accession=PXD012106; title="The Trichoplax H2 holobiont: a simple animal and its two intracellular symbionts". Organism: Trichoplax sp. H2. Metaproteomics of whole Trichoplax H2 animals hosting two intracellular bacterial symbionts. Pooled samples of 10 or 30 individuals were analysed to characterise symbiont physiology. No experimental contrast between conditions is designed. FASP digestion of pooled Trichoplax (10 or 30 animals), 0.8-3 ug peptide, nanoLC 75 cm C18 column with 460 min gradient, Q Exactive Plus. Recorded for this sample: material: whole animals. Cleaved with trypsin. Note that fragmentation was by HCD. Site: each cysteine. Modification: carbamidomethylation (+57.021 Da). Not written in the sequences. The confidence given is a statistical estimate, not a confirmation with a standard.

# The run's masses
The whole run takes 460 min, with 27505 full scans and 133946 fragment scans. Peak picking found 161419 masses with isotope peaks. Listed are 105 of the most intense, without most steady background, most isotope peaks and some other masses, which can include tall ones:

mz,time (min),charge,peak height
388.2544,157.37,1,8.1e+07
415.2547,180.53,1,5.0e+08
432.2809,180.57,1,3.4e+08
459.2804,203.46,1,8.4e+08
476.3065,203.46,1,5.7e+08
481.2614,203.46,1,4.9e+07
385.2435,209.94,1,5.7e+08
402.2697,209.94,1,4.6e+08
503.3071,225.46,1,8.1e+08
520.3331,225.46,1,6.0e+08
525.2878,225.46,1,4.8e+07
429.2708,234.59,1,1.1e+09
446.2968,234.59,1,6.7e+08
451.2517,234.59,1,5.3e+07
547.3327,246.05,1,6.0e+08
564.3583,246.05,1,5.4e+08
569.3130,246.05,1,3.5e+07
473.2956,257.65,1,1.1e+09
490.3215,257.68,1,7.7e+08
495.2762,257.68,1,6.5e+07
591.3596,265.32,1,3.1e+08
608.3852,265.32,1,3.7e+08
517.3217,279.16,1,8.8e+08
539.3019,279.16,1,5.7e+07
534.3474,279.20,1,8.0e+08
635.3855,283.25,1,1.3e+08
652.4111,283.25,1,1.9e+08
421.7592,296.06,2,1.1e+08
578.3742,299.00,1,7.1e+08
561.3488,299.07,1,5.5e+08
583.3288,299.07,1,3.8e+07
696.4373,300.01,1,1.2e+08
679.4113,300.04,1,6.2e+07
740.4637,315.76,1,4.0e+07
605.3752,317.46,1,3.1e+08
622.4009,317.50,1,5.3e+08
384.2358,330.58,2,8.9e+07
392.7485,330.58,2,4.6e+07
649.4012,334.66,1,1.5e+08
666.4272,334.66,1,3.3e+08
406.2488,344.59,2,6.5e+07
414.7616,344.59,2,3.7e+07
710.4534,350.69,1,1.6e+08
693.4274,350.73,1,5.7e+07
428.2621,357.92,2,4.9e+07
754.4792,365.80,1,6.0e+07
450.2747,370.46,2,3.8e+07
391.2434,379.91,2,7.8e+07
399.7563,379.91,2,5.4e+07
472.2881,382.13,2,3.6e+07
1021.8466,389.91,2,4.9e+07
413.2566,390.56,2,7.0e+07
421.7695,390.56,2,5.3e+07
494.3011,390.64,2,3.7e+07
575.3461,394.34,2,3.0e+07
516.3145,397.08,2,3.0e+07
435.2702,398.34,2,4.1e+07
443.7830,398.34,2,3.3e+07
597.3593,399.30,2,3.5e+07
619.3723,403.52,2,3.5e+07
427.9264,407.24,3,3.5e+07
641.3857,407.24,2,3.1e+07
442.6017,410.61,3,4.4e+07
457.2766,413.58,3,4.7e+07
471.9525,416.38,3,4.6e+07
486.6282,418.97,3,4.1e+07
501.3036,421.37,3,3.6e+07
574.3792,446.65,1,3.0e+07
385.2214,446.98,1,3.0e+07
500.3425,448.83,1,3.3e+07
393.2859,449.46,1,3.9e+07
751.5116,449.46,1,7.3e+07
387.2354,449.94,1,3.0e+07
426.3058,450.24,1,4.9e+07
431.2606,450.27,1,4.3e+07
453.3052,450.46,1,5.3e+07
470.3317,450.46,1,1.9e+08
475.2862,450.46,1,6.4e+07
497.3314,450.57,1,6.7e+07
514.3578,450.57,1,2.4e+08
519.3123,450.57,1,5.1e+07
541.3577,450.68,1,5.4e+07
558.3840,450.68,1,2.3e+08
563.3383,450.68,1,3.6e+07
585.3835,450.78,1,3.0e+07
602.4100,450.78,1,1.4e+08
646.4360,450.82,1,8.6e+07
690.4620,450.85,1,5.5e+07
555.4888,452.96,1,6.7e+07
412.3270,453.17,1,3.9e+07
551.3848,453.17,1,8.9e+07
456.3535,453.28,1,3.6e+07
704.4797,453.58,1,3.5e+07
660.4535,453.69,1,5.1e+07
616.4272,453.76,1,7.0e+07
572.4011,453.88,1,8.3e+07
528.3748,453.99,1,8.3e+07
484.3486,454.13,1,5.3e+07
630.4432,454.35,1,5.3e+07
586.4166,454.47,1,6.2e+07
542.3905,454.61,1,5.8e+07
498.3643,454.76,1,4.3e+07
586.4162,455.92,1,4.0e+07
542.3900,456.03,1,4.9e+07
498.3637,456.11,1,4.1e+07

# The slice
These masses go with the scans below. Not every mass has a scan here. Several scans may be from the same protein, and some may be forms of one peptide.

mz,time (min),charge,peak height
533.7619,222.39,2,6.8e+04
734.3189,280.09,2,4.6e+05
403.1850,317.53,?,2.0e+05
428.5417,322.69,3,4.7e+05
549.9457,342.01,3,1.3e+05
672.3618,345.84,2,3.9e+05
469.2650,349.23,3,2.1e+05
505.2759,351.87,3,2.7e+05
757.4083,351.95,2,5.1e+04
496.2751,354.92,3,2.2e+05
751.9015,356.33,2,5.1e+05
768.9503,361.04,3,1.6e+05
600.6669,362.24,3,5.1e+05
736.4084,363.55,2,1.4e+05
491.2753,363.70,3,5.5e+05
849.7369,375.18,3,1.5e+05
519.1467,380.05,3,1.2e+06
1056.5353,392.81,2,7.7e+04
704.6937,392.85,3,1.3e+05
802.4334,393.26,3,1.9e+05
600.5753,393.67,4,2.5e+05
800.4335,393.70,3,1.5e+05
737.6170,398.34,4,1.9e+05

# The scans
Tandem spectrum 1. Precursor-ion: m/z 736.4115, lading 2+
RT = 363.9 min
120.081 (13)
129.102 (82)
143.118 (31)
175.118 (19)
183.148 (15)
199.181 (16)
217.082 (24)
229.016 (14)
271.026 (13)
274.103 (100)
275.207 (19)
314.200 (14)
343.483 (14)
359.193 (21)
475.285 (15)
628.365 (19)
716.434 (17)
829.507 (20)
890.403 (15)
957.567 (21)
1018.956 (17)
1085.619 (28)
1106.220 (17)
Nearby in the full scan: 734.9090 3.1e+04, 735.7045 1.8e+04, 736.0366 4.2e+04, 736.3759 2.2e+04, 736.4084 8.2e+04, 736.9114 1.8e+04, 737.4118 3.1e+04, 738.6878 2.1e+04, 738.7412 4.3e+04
Peptide call: SEGIQQLLQAEKK
Estimated confidence: 99%
Source protein: V-type proton ATPase subunit G (TRIADDRAFT_63629, B3RND3, Trichoplax adhaerens)
Fragment annotation: y2+ (275.207), y4+ (475.285), y6+ (716.434), y7+ (829.507), y8+ (957.567), y9+ (1085.619), y11++ (628.365), b2+ (217.082), b3+ (274.103), y1-H2O+ (129.102)

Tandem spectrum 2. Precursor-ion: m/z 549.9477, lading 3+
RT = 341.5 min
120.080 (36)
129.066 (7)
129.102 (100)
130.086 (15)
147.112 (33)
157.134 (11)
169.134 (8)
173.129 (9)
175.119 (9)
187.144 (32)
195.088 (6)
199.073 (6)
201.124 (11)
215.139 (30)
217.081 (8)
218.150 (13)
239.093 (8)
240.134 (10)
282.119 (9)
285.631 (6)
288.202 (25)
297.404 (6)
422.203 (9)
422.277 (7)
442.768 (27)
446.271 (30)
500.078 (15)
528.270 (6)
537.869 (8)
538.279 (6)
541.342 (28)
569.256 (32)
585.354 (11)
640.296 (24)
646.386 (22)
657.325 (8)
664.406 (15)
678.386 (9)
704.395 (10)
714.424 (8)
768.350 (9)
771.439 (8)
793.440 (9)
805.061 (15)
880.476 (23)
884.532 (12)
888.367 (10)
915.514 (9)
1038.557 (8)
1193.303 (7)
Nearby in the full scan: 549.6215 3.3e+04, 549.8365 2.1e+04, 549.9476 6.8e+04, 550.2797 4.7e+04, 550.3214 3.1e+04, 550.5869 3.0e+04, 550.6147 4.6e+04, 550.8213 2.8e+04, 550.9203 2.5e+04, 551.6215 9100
Peptide call: (pyro)-QAKEEAQSEIEKFK
Estimated confidence: 99%
Source protein: V-type proton ATPase subunit G (TRIADDRAFT_63629, B3RND3, Trichoplax adhaerens)
Fragment annotation: y1+ (147.112), y3+ (422.277), y5+ (664.406), y6+ (793.440), y7+ (880.476), b5+ (569.256), b6+ (640.296), b7+ (768.350), y1-H2O+ (129.102), y1-NH3+ (130.086), y5-H2O+ (646.386), b4-H2O+ (422.203), immonium F (120.080)

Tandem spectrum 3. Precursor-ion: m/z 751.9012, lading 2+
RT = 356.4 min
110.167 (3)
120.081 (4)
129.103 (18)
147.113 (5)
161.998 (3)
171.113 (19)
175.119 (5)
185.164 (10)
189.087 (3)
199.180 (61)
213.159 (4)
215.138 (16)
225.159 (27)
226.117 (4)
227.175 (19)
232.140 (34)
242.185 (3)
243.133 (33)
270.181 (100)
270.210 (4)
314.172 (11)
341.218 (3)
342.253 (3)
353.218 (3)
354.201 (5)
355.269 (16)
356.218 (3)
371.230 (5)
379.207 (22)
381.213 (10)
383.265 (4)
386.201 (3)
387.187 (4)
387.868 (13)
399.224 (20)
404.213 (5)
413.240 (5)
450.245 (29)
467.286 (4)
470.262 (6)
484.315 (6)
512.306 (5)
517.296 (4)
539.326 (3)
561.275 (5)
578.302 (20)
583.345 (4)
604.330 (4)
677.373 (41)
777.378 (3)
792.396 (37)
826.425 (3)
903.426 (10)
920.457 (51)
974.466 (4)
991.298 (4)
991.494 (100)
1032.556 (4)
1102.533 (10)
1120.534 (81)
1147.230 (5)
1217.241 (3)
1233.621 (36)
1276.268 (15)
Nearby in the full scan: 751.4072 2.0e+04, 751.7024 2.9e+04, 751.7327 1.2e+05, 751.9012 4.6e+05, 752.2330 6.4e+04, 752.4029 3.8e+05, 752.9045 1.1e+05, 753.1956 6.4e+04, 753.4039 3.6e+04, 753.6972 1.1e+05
Peptide call: LGVLEAQDVQAFGR
Estimated confidence: 99%
Source protein: Uncharacterized protein (TRIADDRAFT_64278, B3S899, Trichoplax adhaerens)
Fragment annotation: y1+ (175.119), y2+ (232.140), y3+ (379.207), y4+ (450.245), y5+ (578.302), y6+ (677.373), y7+ (792.396), y8+ (920.457), y9+ (991.494), y10+ (1120.534), y11+ (1233.621), b2+ (171.113), b3+ (270.181), b4+ (383.265), b5+ (512.306), b6+ (583.345), b8+ (826.425), y5-NH3+ (561.275), y8-NH3+ (903.426), y9-NH3+ (974.466), y10-H2O+ (1102.533), a3+ (242.185), a4+ (355.269), a5+ (484.315), int. VL-CO (185.164), int. VL (213.159), int. LE-CO (215.138), int. LE (243.133), int. LEA (314.172), int. GVLE (399.224), int. VLEA (413.240), immonium F (120.081)

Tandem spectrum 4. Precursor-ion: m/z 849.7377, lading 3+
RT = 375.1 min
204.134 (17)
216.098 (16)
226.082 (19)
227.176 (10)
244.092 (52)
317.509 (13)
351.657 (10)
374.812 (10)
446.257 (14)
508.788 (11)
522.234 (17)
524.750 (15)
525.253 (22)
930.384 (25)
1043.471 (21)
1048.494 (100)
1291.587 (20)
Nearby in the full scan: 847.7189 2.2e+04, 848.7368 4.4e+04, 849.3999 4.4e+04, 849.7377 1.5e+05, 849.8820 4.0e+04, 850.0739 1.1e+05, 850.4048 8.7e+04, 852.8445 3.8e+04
Peptide call: NETGGGEGVEILVNEPFENDELGK picked at isotope +1
Estimated confidence: 90%
Source protein: Phosphatidylinositol transfer protein N-terminal domain-containing protein (TRIADDRAFT_59214, B3S566, Trichoplax adhaerens)
Fragment annotation: y2+ (204.134), y4+ (446.257), y9+ (1048.494), y9++ (524.750), y11+ (1291.587), b2+ (244.092), b10+ (930.384), b11+ (1043.471), b2-H2O+ (226.082), a2+ (216.098), int. IL (227.176), y9++ isotope (525.253)

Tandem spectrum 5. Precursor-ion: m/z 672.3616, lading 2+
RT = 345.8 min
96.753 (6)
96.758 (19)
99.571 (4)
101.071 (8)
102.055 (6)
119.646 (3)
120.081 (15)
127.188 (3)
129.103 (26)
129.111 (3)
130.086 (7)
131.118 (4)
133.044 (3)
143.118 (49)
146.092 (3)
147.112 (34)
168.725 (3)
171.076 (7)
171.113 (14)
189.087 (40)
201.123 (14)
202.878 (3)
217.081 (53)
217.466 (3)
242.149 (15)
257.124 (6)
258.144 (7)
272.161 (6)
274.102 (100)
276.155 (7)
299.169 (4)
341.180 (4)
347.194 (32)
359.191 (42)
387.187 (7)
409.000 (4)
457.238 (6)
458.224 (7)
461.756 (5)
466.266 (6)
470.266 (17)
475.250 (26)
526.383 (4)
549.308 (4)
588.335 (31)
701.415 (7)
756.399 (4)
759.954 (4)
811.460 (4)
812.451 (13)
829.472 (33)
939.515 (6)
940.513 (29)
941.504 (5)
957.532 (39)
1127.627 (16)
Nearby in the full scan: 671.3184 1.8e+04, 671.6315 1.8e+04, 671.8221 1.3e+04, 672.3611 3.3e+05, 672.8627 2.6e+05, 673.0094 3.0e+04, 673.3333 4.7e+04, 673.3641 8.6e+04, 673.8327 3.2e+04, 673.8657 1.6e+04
Relative to scan 1, this peptide measures about 128.10 Da lighter. Recurring here: that scan's b2+ and b3+. Shifted by that mass: scan 1's y2+ to 147.112 (y1+ here), y4+ to 347.194 (y3+ here), y6+ to 588.335 (y5+ here), y7+ to 701.415 (y6+ here), y8+ to 829.472 (y7+ here).
Peptide call: SEGIQQLLQAEK
Estimated confidence: 99%
Source protein: V-type proton ATPase subunit G (TRIADDRAFT_63629, B3RND3, Trichoplax adhaerens)
Fragment annotation: y1+ (147.112), y2+ (276.155), y3+ (347.194), y4+ (475.250), y5+ (588.335), y6+ (701.415), y7+ (829.472), y8+ (957.532), b2+ (217.081), b3+ (274.102), b4+ (387.187), y1-H2O+ (129.103), y1-NH3+ (130.086), y2-H2O+ (258.144), y4-H2O+ (457.238), y4-NH3+ (458.224), y7-H2O+ (811.460), y7-NH3+ (812.451), y8-NH3+ (940.513), y8-H2O++ (470.266), a2+ (189.087), a4+ (359.191), int. GI-CO (143.118), int. GI (171.113), int. IQ (242.149), int. QQ (257.124), int. GIQ (299.169), immonium Q (101.071), immonium E (102.055)

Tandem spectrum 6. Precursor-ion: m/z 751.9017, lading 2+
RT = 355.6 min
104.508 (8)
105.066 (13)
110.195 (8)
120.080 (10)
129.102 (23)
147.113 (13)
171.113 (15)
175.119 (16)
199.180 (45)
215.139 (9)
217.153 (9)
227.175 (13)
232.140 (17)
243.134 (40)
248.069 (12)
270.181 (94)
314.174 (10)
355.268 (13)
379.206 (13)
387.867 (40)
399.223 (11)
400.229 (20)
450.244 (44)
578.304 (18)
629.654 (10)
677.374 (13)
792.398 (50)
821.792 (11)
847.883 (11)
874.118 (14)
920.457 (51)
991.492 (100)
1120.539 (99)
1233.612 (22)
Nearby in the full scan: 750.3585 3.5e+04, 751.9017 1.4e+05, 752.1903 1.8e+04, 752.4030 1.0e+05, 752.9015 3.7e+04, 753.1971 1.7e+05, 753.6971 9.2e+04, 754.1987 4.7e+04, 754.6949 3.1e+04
The same precursor as scan 3. The peaks in common include that scan's y4+, y5+, y6+, y7+, y8+, y9+, y10+ and y11+.
Peptide call: LGVLEAQDVQAFGR
Estimated confidence: 99%
Source protein: Uncharacterized protein (TRIADDRAFT_64278, B3S899, Trichoplax adhaerens)
Fragment annotation: y1+ (175.119), y2+ (232.140), y3+ (379.206), y4+ (450.244), y5+ (578.304), y6+ (677.374), y7+ (792.398), y8+ (920.457), y9+ (991.492), y10+ (1120.539), y11+ (1233.612), b2+ (171.113), b3+ (270.181), int. LE-CO (215.139), int. LE (243.134), int. GVLE (399.223), immonium F (120.080)

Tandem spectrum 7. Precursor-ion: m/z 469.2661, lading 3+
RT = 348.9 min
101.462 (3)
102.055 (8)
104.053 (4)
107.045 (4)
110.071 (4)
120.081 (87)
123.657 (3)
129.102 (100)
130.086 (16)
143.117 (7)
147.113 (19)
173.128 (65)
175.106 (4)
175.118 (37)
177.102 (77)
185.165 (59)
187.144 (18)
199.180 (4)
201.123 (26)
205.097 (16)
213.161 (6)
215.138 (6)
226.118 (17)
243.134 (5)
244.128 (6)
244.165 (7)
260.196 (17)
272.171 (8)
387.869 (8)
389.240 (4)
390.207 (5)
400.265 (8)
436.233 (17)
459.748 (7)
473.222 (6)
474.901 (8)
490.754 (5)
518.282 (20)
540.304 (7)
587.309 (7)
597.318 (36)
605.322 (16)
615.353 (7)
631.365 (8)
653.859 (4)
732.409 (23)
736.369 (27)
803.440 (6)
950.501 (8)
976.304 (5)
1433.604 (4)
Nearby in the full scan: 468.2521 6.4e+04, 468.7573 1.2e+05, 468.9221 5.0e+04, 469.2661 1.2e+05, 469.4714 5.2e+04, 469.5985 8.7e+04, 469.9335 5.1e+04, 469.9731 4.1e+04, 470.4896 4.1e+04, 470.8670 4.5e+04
Peptide call: VIDKFSTSQKPR
Estimated confidence: 99%
Source protein: Glycosyl hydrolase family 13 catalytic domain-containing protein (TRIADDRAFT_52838, B3RKN9, Trichoplax adhaerens)
Fragment annotation: y1+ (175.118), y2+ (272.171), y3+ (400.265), y5+ (615.353), y7+ (803.440), y8+ (950.501), y10++ (597.318), y11++ (653.859), b2+ (213.161), a2+ (185.165), immonium F (120.081)

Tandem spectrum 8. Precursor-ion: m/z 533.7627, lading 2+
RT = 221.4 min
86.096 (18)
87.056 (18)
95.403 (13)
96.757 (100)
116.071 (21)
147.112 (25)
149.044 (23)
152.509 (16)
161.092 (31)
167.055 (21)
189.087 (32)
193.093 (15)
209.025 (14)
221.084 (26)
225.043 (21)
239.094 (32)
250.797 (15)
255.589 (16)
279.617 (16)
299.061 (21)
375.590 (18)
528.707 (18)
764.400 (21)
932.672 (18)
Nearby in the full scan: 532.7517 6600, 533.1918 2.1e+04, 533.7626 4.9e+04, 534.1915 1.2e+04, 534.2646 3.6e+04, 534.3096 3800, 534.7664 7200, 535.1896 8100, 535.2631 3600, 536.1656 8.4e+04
Peptide call: unknown

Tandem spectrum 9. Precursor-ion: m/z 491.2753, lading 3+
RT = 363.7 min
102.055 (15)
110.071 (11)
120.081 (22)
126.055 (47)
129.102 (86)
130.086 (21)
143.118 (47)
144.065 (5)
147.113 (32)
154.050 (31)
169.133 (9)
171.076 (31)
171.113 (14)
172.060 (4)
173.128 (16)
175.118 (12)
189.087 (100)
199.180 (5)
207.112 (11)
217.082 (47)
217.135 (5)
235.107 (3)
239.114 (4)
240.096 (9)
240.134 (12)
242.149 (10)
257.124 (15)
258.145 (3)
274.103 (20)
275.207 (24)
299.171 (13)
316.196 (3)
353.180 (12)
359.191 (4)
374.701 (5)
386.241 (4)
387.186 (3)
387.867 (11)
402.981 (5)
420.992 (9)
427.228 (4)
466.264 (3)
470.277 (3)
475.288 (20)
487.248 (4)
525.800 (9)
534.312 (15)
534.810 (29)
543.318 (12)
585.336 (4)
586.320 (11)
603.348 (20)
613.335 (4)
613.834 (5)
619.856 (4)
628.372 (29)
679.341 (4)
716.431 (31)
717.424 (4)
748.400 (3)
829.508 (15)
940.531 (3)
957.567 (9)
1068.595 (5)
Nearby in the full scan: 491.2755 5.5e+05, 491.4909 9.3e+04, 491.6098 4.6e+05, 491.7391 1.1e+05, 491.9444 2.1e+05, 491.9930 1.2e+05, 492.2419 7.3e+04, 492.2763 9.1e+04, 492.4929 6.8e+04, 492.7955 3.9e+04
Same neutral mass as scan 1, in a different charge state and at about the same time. Recurring here: that scan's b2+, b3+, y2+, y4+, y6+, y7+, y8+ and y11++.
Peptide call: SEGIQQLLQAEKK
Estimated confidence: 99%
Source protein: V-type proton ATPase subunit G (TRIADDRAFT_63629, B3RND3, Trichoplax adhaerens)
Fragment annotation: y1+ (147.113), y2+ (275.207), y4+ (475.288), y5+ (603.348), y6+ (716.431), y7+ (829.508), y8+ (957.567), y9++ (543.318), y11++ (628.372), b2+ (217.082), b3+ (274.103), b4+ (387.186), y1-H2O+ (129.102), y1-NH3+ (130.086), y3-H2O+ (386.241), y5-H2O+ (585.336), y5-NH3+ (586.320), y9-NH3+ (1068.595), y9-H2O++ (534.312), y9-NH3++ (534.810), y11-NH3++ (619.856), a2+ (189.087), a4+ (359.191), int. GI-CO (143.118), int. GI (171.113), int. EK-H2O (240.134), int. IQ (242.149), int. QQ (257.124), int. EK (258.145), int. GIQ (299.171), int. GIQQ (427.228), immonium E (102.055)

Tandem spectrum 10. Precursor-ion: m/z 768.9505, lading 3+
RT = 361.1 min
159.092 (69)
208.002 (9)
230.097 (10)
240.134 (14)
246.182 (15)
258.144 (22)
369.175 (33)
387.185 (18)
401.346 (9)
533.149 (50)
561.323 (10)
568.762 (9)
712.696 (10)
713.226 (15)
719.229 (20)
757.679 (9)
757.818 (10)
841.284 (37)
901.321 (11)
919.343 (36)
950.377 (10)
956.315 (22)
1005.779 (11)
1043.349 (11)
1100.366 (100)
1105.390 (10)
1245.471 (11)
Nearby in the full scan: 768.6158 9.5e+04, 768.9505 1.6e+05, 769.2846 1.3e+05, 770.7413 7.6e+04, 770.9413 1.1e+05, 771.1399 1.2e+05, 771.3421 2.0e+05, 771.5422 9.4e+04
Peptide call: none found

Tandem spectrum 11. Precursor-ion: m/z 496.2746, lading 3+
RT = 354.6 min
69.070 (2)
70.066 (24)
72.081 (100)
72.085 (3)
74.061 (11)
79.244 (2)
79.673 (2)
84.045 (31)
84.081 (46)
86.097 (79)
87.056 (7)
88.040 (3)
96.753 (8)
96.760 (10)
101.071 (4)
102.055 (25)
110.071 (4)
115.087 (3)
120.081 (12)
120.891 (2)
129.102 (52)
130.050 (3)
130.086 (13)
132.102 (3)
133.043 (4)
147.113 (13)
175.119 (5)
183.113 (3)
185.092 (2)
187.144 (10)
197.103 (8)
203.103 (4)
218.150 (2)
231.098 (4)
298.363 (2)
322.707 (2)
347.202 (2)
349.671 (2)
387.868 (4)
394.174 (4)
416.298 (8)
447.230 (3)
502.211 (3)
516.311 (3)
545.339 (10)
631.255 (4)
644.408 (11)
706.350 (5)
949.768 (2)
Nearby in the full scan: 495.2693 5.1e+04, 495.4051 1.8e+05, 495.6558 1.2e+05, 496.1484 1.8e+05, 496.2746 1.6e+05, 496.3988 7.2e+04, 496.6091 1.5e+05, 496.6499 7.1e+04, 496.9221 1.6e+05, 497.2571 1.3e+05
Peptide call: (ac)-SKEDEIVVELRK
Estimated confidence: 75%
Could also be: none of these [25%]
Source protein: MIF4G domain-containing protein (TRIADDRAFT_58895, B3S3Z1, Trichoplax adhaerens), if the peptide is right
Fragment annotation: y1+ (147.113), y1++ (74.061), y3+ (416.298), y4+ (545.339), y5+ (644.408), y5++ (322.707), b1+ (130.050), b4+ (502.211), b5+ (631.255), y1-H2O+ (129.102), y1-NH3+ (130.086), b3-H2O++ (185.092), a1+ (102.055), immonium V (72.081), immonium E-H2O (84.045), immonium K-NH3 (84.081), immonium L/I (86.097), immonium D (88.040)

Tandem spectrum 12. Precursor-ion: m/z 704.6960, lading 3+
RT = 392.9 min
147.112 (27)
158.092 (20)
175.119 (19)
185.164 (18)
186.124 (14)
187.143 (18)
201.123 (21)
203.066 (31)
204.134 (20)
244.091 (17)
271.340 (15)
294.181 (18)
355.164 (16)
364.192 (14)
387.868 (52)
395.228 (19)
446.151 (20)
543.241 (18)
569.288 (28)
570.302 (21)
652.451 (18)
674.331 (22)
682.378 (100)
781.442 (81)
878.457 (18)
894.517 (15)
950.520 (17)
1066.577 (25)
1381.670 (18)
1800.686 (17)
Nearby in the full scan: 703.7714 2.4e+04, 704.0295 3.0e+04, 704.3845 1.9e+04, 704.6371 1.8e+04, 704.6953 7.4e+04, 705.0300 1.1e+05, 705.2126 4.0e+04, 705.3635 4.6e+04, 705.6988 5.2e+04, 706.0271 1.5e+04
Peptide call: TSVDLSAVSDAGDIVLSSTFK
Estimated confidence: 90%
Source protein: Glycosyl hydrolase family 13 catalytic domain-containing protein (TRIADDRAFT_52838, B3RKN9, Trichoplax adhaerens)
Fragment annotation: y1+ (147.112), y2+ (294.181), y3+ (395.228), y5+ (569.288), y6+ (682.378), y7+ (781.442), y8+ (894.517), y10+ (1066.577), b7+ (674.331), int. LS (201.123), int. SD (203.066), int. DAG (244.091)

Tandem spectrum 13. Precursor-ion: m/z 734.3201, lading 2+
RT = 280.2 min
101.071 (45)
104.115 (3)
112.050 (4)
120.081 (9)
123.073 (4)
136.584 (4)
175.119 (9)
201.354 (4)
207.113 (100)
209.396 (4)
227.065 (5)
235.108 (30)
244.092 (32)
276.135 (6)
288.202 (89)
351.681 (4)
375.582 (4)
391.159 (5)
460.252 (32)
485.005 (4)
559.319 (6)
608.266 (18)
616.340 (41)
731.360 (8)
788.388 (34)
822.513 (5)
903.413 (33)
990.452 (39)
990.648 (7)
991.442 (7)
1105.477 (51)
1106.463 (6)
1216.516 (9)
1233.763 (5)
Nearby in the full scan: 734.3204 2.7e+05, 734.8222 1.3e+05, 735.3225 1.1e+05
Peptide call: SFQDSN(deam)GDGVGDLR
Estimated confidence: 99%
Source protein: Glycosyl hydrolase family 13 catalytic domain-containing protein (TRIADDRAFT_52838, B3RKN9, Trichoplax adhaerens)
Fragment annotation: y1+ (175.119), y2+ (288.202), y4+ (460.252), y5+ (559.319), y6+ (616.340), y7+ (731.360), y8+ (788.388), y9+ (903.413), y10+ (990.452), y11+ (1105.477), b2+ (235.108), y12-NH3+ (1216.516), y12-H2O++ (608.266), a2+ (207.113), int. QD (244.092), int. FQ (276.135), int. FQD (391.159), immonium Q (101.071), immonium F (120.081)

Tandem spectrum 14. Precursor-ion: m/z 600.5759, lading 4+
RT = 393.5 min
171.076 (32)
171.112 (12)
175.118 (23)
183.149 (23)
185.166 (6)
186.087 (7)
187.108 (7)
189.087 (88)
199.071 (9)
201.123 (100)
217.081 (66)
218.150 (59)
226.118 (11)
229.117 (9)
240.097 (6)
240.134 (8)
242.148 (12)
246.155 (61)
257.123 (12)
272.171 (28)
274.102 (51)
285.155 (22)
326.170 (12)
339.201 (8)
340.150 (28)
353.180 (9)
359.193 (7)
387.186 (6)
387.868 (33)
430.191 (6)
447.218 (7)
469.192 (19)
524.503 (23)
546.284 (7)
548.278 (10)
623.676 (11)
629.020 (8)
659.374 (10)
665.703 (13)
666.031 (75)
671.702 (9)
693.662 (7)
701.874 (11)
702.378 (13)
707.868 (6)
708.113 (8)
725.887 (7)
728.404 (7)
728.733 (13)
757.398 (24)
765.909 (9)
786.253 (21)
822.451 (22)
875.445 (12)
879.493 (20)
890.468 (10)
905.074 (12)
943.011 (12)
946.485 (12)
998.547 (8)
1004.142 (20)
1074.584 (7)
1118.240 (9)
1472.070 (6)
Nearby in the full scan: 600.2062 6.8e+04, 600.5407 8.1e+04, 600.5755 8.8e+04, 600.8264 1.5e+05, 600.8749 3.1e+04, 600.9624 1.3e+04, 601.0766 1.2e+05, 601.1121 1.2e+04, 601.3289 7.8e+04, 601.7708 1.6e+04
Compared with scan 9, this peptide measures about 927.47 Da heavier. Recurring here: scan 9's b2+, b3+ and b4+. Shifted by that mass: that scan's y1+ to 1074.584 (y10+ here).
Peptide call: SEGIQQLLQAEKKASELVNDAK
Estimated confidence: 99%
Source protein: V-type proton ATPase subunit G (TRIADDRAFT_63629, B3RND3, Trichoplax adhaerens)
Fragment annotation: y2+ (218.150), y4+ (447.218), y5+ (546.284), y6+ (659.374), y8+ (875.445), y9+ (946.485), y10+ (1074.584), y13++ (701.874), y14++ (765.909), y15++ (822.451), y17++ (943.011), y17+++ (629.020), y18+++ (671.702), y20+++ (728.404), b2+ (217.081), b3+ (274.102), b4+ (387.186), y2-NH3+ (201.123), y4-NH3+ (430.191), y14-NH3++ (757.398), y18-NH3++ (998.547), b2-H2O+ (199.071), a2+ (189.087), a4+ (359.193), int. GI (171.112), int. IQ (242.148), int. QQ (257.123), y13++ isotope (702.378), y20+++ isotope (728.733)

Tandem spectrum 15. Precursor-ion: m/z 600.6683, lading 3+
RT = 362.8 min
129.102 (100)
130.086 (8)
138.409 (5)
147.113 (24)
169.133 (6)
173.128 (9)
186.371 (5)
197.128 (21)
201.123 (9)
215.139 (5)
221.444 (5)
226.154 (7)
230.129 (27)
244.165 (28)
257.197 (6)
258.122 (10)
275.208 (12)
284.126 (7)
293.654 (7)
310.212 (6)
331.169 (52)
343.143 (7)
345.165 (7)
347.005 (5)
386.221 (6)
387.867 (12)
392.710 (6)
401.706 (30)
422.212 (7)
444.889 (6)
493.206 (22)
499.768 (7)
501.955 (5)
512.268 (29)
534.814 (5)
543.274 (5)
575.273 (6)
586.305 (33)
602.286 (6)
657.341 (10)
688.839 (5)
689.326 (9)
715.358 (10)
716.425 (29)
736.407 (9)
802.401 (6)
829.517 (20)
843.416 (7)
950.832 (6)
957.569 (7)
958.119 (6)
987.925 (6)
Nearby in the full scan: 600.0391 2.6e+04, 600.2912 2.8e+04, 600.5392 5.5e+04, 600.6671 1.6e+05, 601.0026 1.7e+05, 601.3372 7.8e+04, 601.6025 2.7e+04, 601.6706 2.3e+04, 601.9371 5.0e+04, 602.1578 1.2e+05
Compared with scan 1, this peptide measures about 328.17 Da heavier. The peaks in common include that scan's y2+, y6+, y7+ and y8+. Shifted by that mass: scan 1's b3+ to 602.286 (b6+ here).
Peptide call: (ac)-ASKSEGIQQLLQAEKK
Estimated confidence: 98%
Source protein: V-type proton ATPase subunit G (TRIADDRAFT_63629, B3RND3, Trichoplax adhaerens)
Fragment annotation: y1+ (147.113), y2+ (275.208), y6+ (716.425), y7+ (829.517), y8+ (957.569), y13++ (736.407), b6+ (602.286), b7+ (715.358), b8+ (843.416), b8++ (422.212), y1-H2O+ (129.102), y1-NH3+ (130.086), y2-H2O+ (257.197), y9-NH3++ (534.814)

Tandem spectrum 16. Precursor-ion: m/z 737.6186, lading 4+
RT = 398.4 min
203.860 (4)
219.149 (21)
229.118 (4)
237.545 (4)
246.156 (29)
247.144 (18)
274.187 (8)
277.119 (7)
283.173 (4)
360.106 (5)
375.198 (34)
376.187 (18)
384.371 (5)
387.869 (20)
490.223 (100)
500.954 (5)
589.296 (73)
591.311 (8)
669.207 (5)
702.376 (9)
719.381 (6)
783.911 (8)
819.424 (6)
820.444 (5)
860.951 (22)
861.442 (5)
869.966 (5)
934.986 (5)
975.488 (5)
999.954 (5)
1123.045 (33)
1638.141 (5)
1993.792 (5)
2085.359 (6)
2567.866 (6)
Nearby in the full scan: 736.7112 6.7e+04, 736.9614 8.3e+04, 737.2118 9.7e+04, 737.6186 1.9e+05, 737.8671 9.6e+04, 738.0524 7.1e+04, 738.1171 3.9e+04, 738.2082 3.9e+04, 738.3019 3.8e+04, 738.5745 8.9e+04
Peptide call: FVEIGKDADVLIHEATFEDDLVDEAR picked at isotope +1
Estimated confidence: 90%
Source protein: ribonuclease Z (TRIADDRAFT_53943, B3RMG2, Trichoplax adhaerens)
Fragment annotation: y2+ (246.156), y3+ (375.198), y4+ (490.223), y5+ (589.296), y6+ (702.376), b2+ (247.144), b3+ (376.187), b9+ (975.488), b13++ (719.381), b14++ (783.911), b15++ (819.424), b16++ (869.966), b20++ (1123.045), b16-H2O++ (860.951), b16-NH3++ (861.442), b17-NH3++ (934.986), a2+ (219.149), int. VE (229.118), int. FE (277.119), int. EDD (360.106)

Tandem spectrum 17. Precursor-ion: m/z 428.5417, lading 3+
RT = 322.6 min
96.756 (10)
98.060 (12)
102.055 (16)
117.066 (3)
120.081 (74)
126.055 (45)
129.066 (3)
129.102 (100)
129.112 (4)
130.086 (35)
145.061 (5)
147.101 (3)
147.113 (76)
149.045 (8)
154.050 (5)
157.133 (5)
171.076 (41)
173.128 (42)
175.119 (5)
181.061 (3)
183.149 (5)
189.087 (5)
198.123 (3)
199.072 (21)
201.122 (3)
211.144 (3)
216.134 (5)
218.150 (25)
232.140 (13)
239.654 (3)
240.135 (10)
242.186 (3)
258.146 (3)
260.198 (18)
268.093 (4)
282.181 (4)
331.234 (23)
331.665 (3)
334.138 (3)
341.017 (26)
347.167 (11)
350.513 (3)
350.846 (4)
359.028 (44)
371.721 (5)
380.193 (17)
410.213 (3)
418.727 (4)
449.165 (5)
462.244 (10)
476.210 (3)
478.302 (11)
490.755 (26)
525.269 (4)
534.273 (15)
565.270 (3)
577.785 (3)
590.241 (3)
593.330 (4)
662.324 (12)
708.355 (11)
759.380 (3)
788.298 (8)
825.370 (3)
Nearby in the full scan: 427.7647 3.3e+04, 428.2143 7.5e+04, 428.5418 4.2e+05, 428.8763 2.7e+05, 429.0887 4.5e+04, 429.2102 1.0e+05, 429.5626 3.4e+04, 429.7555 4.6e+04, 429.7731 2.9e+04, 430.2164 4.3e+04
Peptide call: ESSGSKDDFAIK
Estimated confidence: 99%
Source protein: V-type proton ATPase subunit G (TRIADDRAFT_63629, B3RND3, Trichoplax adhaerens)
Fragment annotation: y1+ (147.113), y2+ (260.198), y3+ (331.234), y4+ (478.302), y4++ (239.654), y5+ (593.330), y6+ (708.355), y7++ (418.727), y8++ (462.244), y9++ (490.755), y10++ (534.273), y11++ (577.785), y1-H2O+ (129.102), y1-NH3+ (130.086), y2-H2O+ (242.186), y7-NH3++ (410.213), y10-H2O++ (525.269), b2-H2O+ (199.072), b8-H2O+ (788.298), a1+ (102.055), a2+ (189.087), int. SG-CO (117.066), int. SG (145.061), int. SK-H2O (198.123), int. SK (216.134), int. DFA (334.138), int. DDFA (449.165), immonium F (120.081)

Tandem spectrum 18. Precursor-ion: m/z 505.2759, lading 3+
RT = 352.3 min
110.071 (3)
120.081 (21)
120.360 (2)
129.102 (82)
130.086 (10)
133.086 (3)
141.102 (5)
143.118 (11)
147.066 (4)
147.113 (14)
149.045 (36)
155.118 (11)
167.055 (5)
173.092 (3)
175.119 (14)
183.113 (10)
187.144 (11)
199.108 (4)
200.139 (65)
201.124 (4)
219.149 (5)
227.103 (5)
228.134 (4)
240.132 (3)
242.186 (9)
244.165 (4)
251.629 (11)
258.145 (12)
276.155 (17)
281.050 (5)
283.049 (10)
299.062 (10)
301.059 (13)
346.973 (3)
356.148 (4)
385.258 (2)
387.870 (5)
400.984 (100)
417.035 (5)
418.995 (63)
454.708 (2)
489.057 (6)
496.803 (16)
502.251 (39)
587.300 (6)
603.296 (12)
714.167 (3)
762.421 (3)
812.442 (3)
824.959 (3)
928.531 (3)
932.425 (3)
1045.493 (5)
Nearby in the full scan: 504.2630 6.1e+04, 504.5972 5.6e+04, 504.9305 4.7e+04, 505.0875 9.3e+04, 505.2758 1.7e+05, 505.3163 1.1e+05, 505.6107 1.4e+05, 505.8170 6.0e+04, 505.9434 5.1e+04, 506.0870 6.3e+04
Peptide call: NIIKIDDVTPEEK
Estimated confidence: 99%
Source protein: Long-chain-fatty-acid--CoA ligase (TRIADDRAFT_50825, B3S7J0, Trichoplax adhaerens)
Fragment annotation: y1+ (147.113), y2+ (276.155), y4+ (502.251), y4++ (251.629), y5+ (603.296), y8+ (932.425), y9+ (1045.493), y10++ (587.300), b2+ (228.134), b7+ (812.442), y1-H2O+ (129.102), y1-NH3+ (130.086), y2-H2O+ (258.145), a2+ (200.139), int. PEE (356.148)

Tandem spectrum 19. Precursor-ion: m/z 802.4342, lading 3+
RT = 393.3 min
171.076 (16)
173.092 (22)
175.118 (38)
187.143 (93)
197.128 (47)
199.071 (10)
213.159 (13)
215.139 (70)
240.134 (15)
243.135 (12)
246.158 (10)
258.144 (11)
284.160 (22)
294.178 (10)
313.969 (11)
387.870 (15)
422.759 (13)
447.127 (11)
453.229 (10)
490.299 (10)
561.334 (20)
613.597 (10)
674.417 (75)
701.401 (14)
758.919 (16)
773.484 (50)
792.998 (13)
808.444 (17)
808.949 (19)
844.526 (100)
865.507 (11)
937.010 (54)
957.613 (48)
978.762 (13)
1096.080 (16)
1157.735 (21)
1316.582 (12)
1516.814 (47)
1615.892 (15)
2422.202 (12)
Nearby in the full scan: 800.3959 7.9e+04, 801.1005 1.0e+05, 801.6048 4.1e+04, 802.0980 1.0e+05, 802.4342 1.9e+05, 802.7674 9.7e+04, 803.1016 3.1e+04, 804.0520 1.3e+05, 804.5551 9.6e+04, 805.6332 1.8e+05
Peptide call: LTSTEGSLVDDESLIAVLANTKK picked at isotope +1
Estimated confidence: 99%
Source protein: AAA+ ATPase domain-containing protein (TRIADDRAFT_56504, B3RYB9, Trichoplax adhaerens)
Fragment annotation: y4+ (490.299), y5+ (561.334), y6+ (674.417), y7+ (773.484), y8+ (844.526), y8++ (422.759), y9+ (957.613), y11+ (1157.735), y13++ (701.401), y14+ (1516.814), y14++ (758.919), y15+ (1615.892), y15++ (808.444), y18++ (937.010), b2+ (215.139), b2-H2O+ (197.128), b3-H2O+ (284.160), b13-H2O+ (1316.582), a2+ (187.143), int. LV (213.159), int. GSL-H2O (240.134), int. GSL (258.144), y15++ isotope (808.949)

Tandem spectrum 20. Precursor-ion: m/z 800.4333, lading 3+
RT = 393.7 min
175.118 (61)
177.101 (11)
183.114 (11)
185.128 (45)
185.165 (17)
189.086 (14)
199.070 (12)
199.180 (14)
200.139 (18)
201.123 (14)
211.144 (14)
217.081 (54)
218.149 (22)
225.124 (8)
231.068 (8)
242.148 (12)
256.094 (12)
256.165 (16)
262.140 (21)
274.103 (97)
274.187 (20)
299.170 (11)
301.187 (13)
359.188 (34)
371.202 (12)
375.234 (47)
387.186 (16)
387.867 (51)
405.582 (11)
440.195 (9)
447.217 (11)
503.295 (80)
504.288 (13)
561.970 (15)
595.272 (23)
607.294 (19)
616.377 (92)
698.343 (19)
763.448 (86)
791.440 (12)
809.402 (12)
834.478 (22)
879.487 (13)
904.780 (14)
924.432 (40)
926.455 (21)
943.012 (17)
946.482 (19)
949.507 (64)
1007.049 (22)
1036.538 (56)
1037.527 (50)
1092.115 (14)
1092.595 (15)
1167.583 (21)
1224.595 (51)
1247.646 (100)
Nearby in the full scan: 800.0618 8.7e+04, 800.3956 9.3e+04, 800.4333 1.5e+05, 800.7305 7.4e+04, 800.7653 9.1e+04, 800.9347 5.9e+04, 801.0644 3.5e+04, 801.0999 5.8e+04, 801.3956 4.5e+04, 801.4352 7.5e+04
Same neutral mass as scan 14, in a different charge state and at about the same time. Recurring here: that scan's b2+, b3+, b4+, y2+, y4+, y9+ and y17++.
Peptide call: SEGIQQLLQAEKKASELVNDAK
Estimated confidence: 90%
Source protein: V-type proton ATPase subunit G (TRIADDRAFT_63629, B3RND3, Trichoplax adhaerens)
Fragment annotation: y2+ (218.149), y4+ (447.217), y9+ (946.482), y17++ (943.012), y18++ (1007.049), b2+ (217.081), b3+ (274.103), b4+ (387.186), y2-H2O+ (200.139), y2-NH3+ (201.123), b2-H2O+ (199.070), b3-H2O+ (256.094), a2+ (189.086), a4+ (359.188), int. GIQ (299.170)
Apparently also in the isolation window: ALAGGGGVDVEFTGMSDAFIQTVR (3+), giving y1+ (175.118), b2+ (185.128), b3+ (256.165), y2+ (274.187), y3+ (375.234), y4+ (503.295), y5+ (616.377), b9+ (698.343), y6+ (763.448), y7+ (834.478), b11+ (926.455), y8+ (949.507), y9+ (1036.538), y10+ (1167.583), y11+ (1224.595)

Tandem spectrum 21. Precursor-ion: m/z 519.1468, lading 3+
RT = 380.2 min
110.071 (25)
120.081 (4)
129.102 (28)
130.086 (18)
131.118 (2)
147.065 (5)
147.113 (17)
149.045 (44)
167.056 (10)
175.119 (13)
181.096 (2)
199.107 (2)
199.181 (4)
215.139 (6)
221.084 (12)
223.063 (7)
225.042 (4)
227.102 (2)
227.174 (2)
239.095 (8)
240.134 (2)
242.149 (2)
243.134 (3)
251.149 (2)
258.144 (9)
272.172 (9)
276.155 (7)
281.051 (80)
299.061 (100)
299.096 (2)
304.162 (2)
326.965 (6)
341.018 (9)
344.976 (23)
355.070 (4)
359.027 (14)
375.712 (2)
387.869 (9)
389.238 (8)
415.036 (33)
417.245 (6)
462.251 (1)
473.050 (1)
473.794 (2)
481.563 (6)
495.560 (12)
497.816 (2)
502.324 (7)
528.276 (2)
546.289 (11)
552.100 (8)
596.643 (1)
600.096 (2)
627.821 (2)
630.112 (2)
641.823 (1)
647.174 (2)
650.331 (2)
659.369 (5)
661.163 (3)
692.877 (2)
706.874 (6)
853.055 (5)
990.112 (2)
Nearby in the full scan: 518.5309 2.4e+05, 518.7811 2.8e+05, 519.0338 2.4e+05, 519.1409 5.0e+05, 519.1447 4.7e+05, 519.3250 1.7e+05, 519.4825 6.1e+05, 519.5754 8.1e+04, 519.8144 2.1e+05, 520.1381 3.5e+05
Peptide call: no reliable match

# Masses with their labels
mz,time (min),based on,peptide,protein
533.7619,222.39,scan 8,not assigned,-
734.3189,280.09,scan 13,SFQDSN(deam)GDGVGDLR,Glycosyl hydrolase family 13 catalytic domain-containing protein (B3RKN9)
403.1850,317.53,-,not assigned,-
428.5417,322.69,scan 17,ESSGSKDDFAIK,V-type proton ATPase subunit G (B3RND3)
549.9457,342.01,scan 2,(pyro)-QAKEEAQSEIEKFK,V-type proton ATPase subunit G (B3RND3)
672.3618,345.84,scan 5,SEGIQQLLQAEK,V-type proton ATPase subunit G (B3RND3)
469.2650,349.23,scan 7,VIDKFSTSQKPR,Glycosyl hydrolase family 13 catalytic domain-containing protein (B3RKN9)
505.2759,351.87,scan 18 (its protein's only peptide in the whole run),NIIKIDDVTPEEK,Long-chain-fatty-acid--CoA ligase (B3S7J0) (rests on one peptide)
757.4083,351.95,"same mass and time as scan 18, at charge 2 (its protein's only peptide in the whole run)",NIIKIDDVTPEEK,Long-chain-fatty-acid--CoA ligase (B3S7J0) (rests on one peptide)
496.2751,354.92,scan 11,(ac)-SKEDEIVVELRK (uncertain),"MIF4G domain-containing protein (B3S3Z1), if the peptide is right"
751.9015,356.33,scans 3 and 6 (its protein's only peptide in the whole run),LGVLEAQDVQAFGR,Uncharacterized protein (B3S899) (rests on one peptide)
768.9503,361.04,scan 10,not assigned,-
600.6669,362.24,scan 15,(ac)-ASKSEGIQQLLQAEKK,V-type proton ATPase subunit G (B3RND3)
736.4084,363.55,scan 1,SEGIQQLLQAEKK,V-type proton ATPase subunit G (B3RND3)
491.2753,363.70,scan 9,SEGIQQLLQAEKK,V-type proton ATPase subunit G (B3RND3)
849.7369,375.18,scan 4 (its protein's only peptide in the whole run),NETGGGEGVEILVNEPFENDELGK picked at isotope +1,Phosphatidylinositol transfer protein N-terminal domain-containing protein (B3S566) (rests on one peptide)
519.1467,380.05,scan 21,not assigned,-
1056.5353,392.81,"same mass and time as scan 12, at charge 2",TSVDLSAVSDAGDIVLSSTFK,Glycosyl hydrolase family 13 catalytic domain-containing protein (B3RKN9)
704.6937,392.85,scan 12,TSVDLSAVSDAGDIVLSSTFK,Glycosyl hydrolase family 13 catalytic domain-containing protein (B3RKN9)
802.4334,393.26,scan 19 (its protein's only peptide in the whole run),LTSTEGSLVDDESLIAVLANTKK picked at isotope +1,AAA+ ATPase domain-containing protein (B3RYB9) (rests on one peptide)
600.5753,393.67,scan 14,SEGIQQLLQAEKKASELVNDAK,V-type proton ATPase subunit G (B3RND3)
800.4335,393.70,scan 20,SEGIQQLLQAEKKASELVNDAK,V-type proton ATPase subunit G (B3RND3)
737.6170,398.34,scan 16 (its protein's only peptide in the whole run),FVEIGKDADVLIHEATFEDDLVDEAR picked at isotope +1,ribonuclease Z (B3RMG2) (rests on one peptide)

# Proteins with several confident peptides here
- Scans 1, 2, 5, 9, 14, 15, 17 and 20: 6 peptides of V-type proton ATPase subunit G (TRIADDRAFT_63629, B3RND3, Trichoplax adhaerens). These scans cover residues 2-26, 35-48 and 61-72 of its 117 residues.
- Scans 7, 12 and 13: 3 peptides of Glycosyl hydrolase family 13 catalytic domain-containing protein (TRIADDRAFT_52838, B3RKN9, Trichoplax adhaerens). These scans cover residues 102-115, 340-351 and 585-605 of its 629 residues.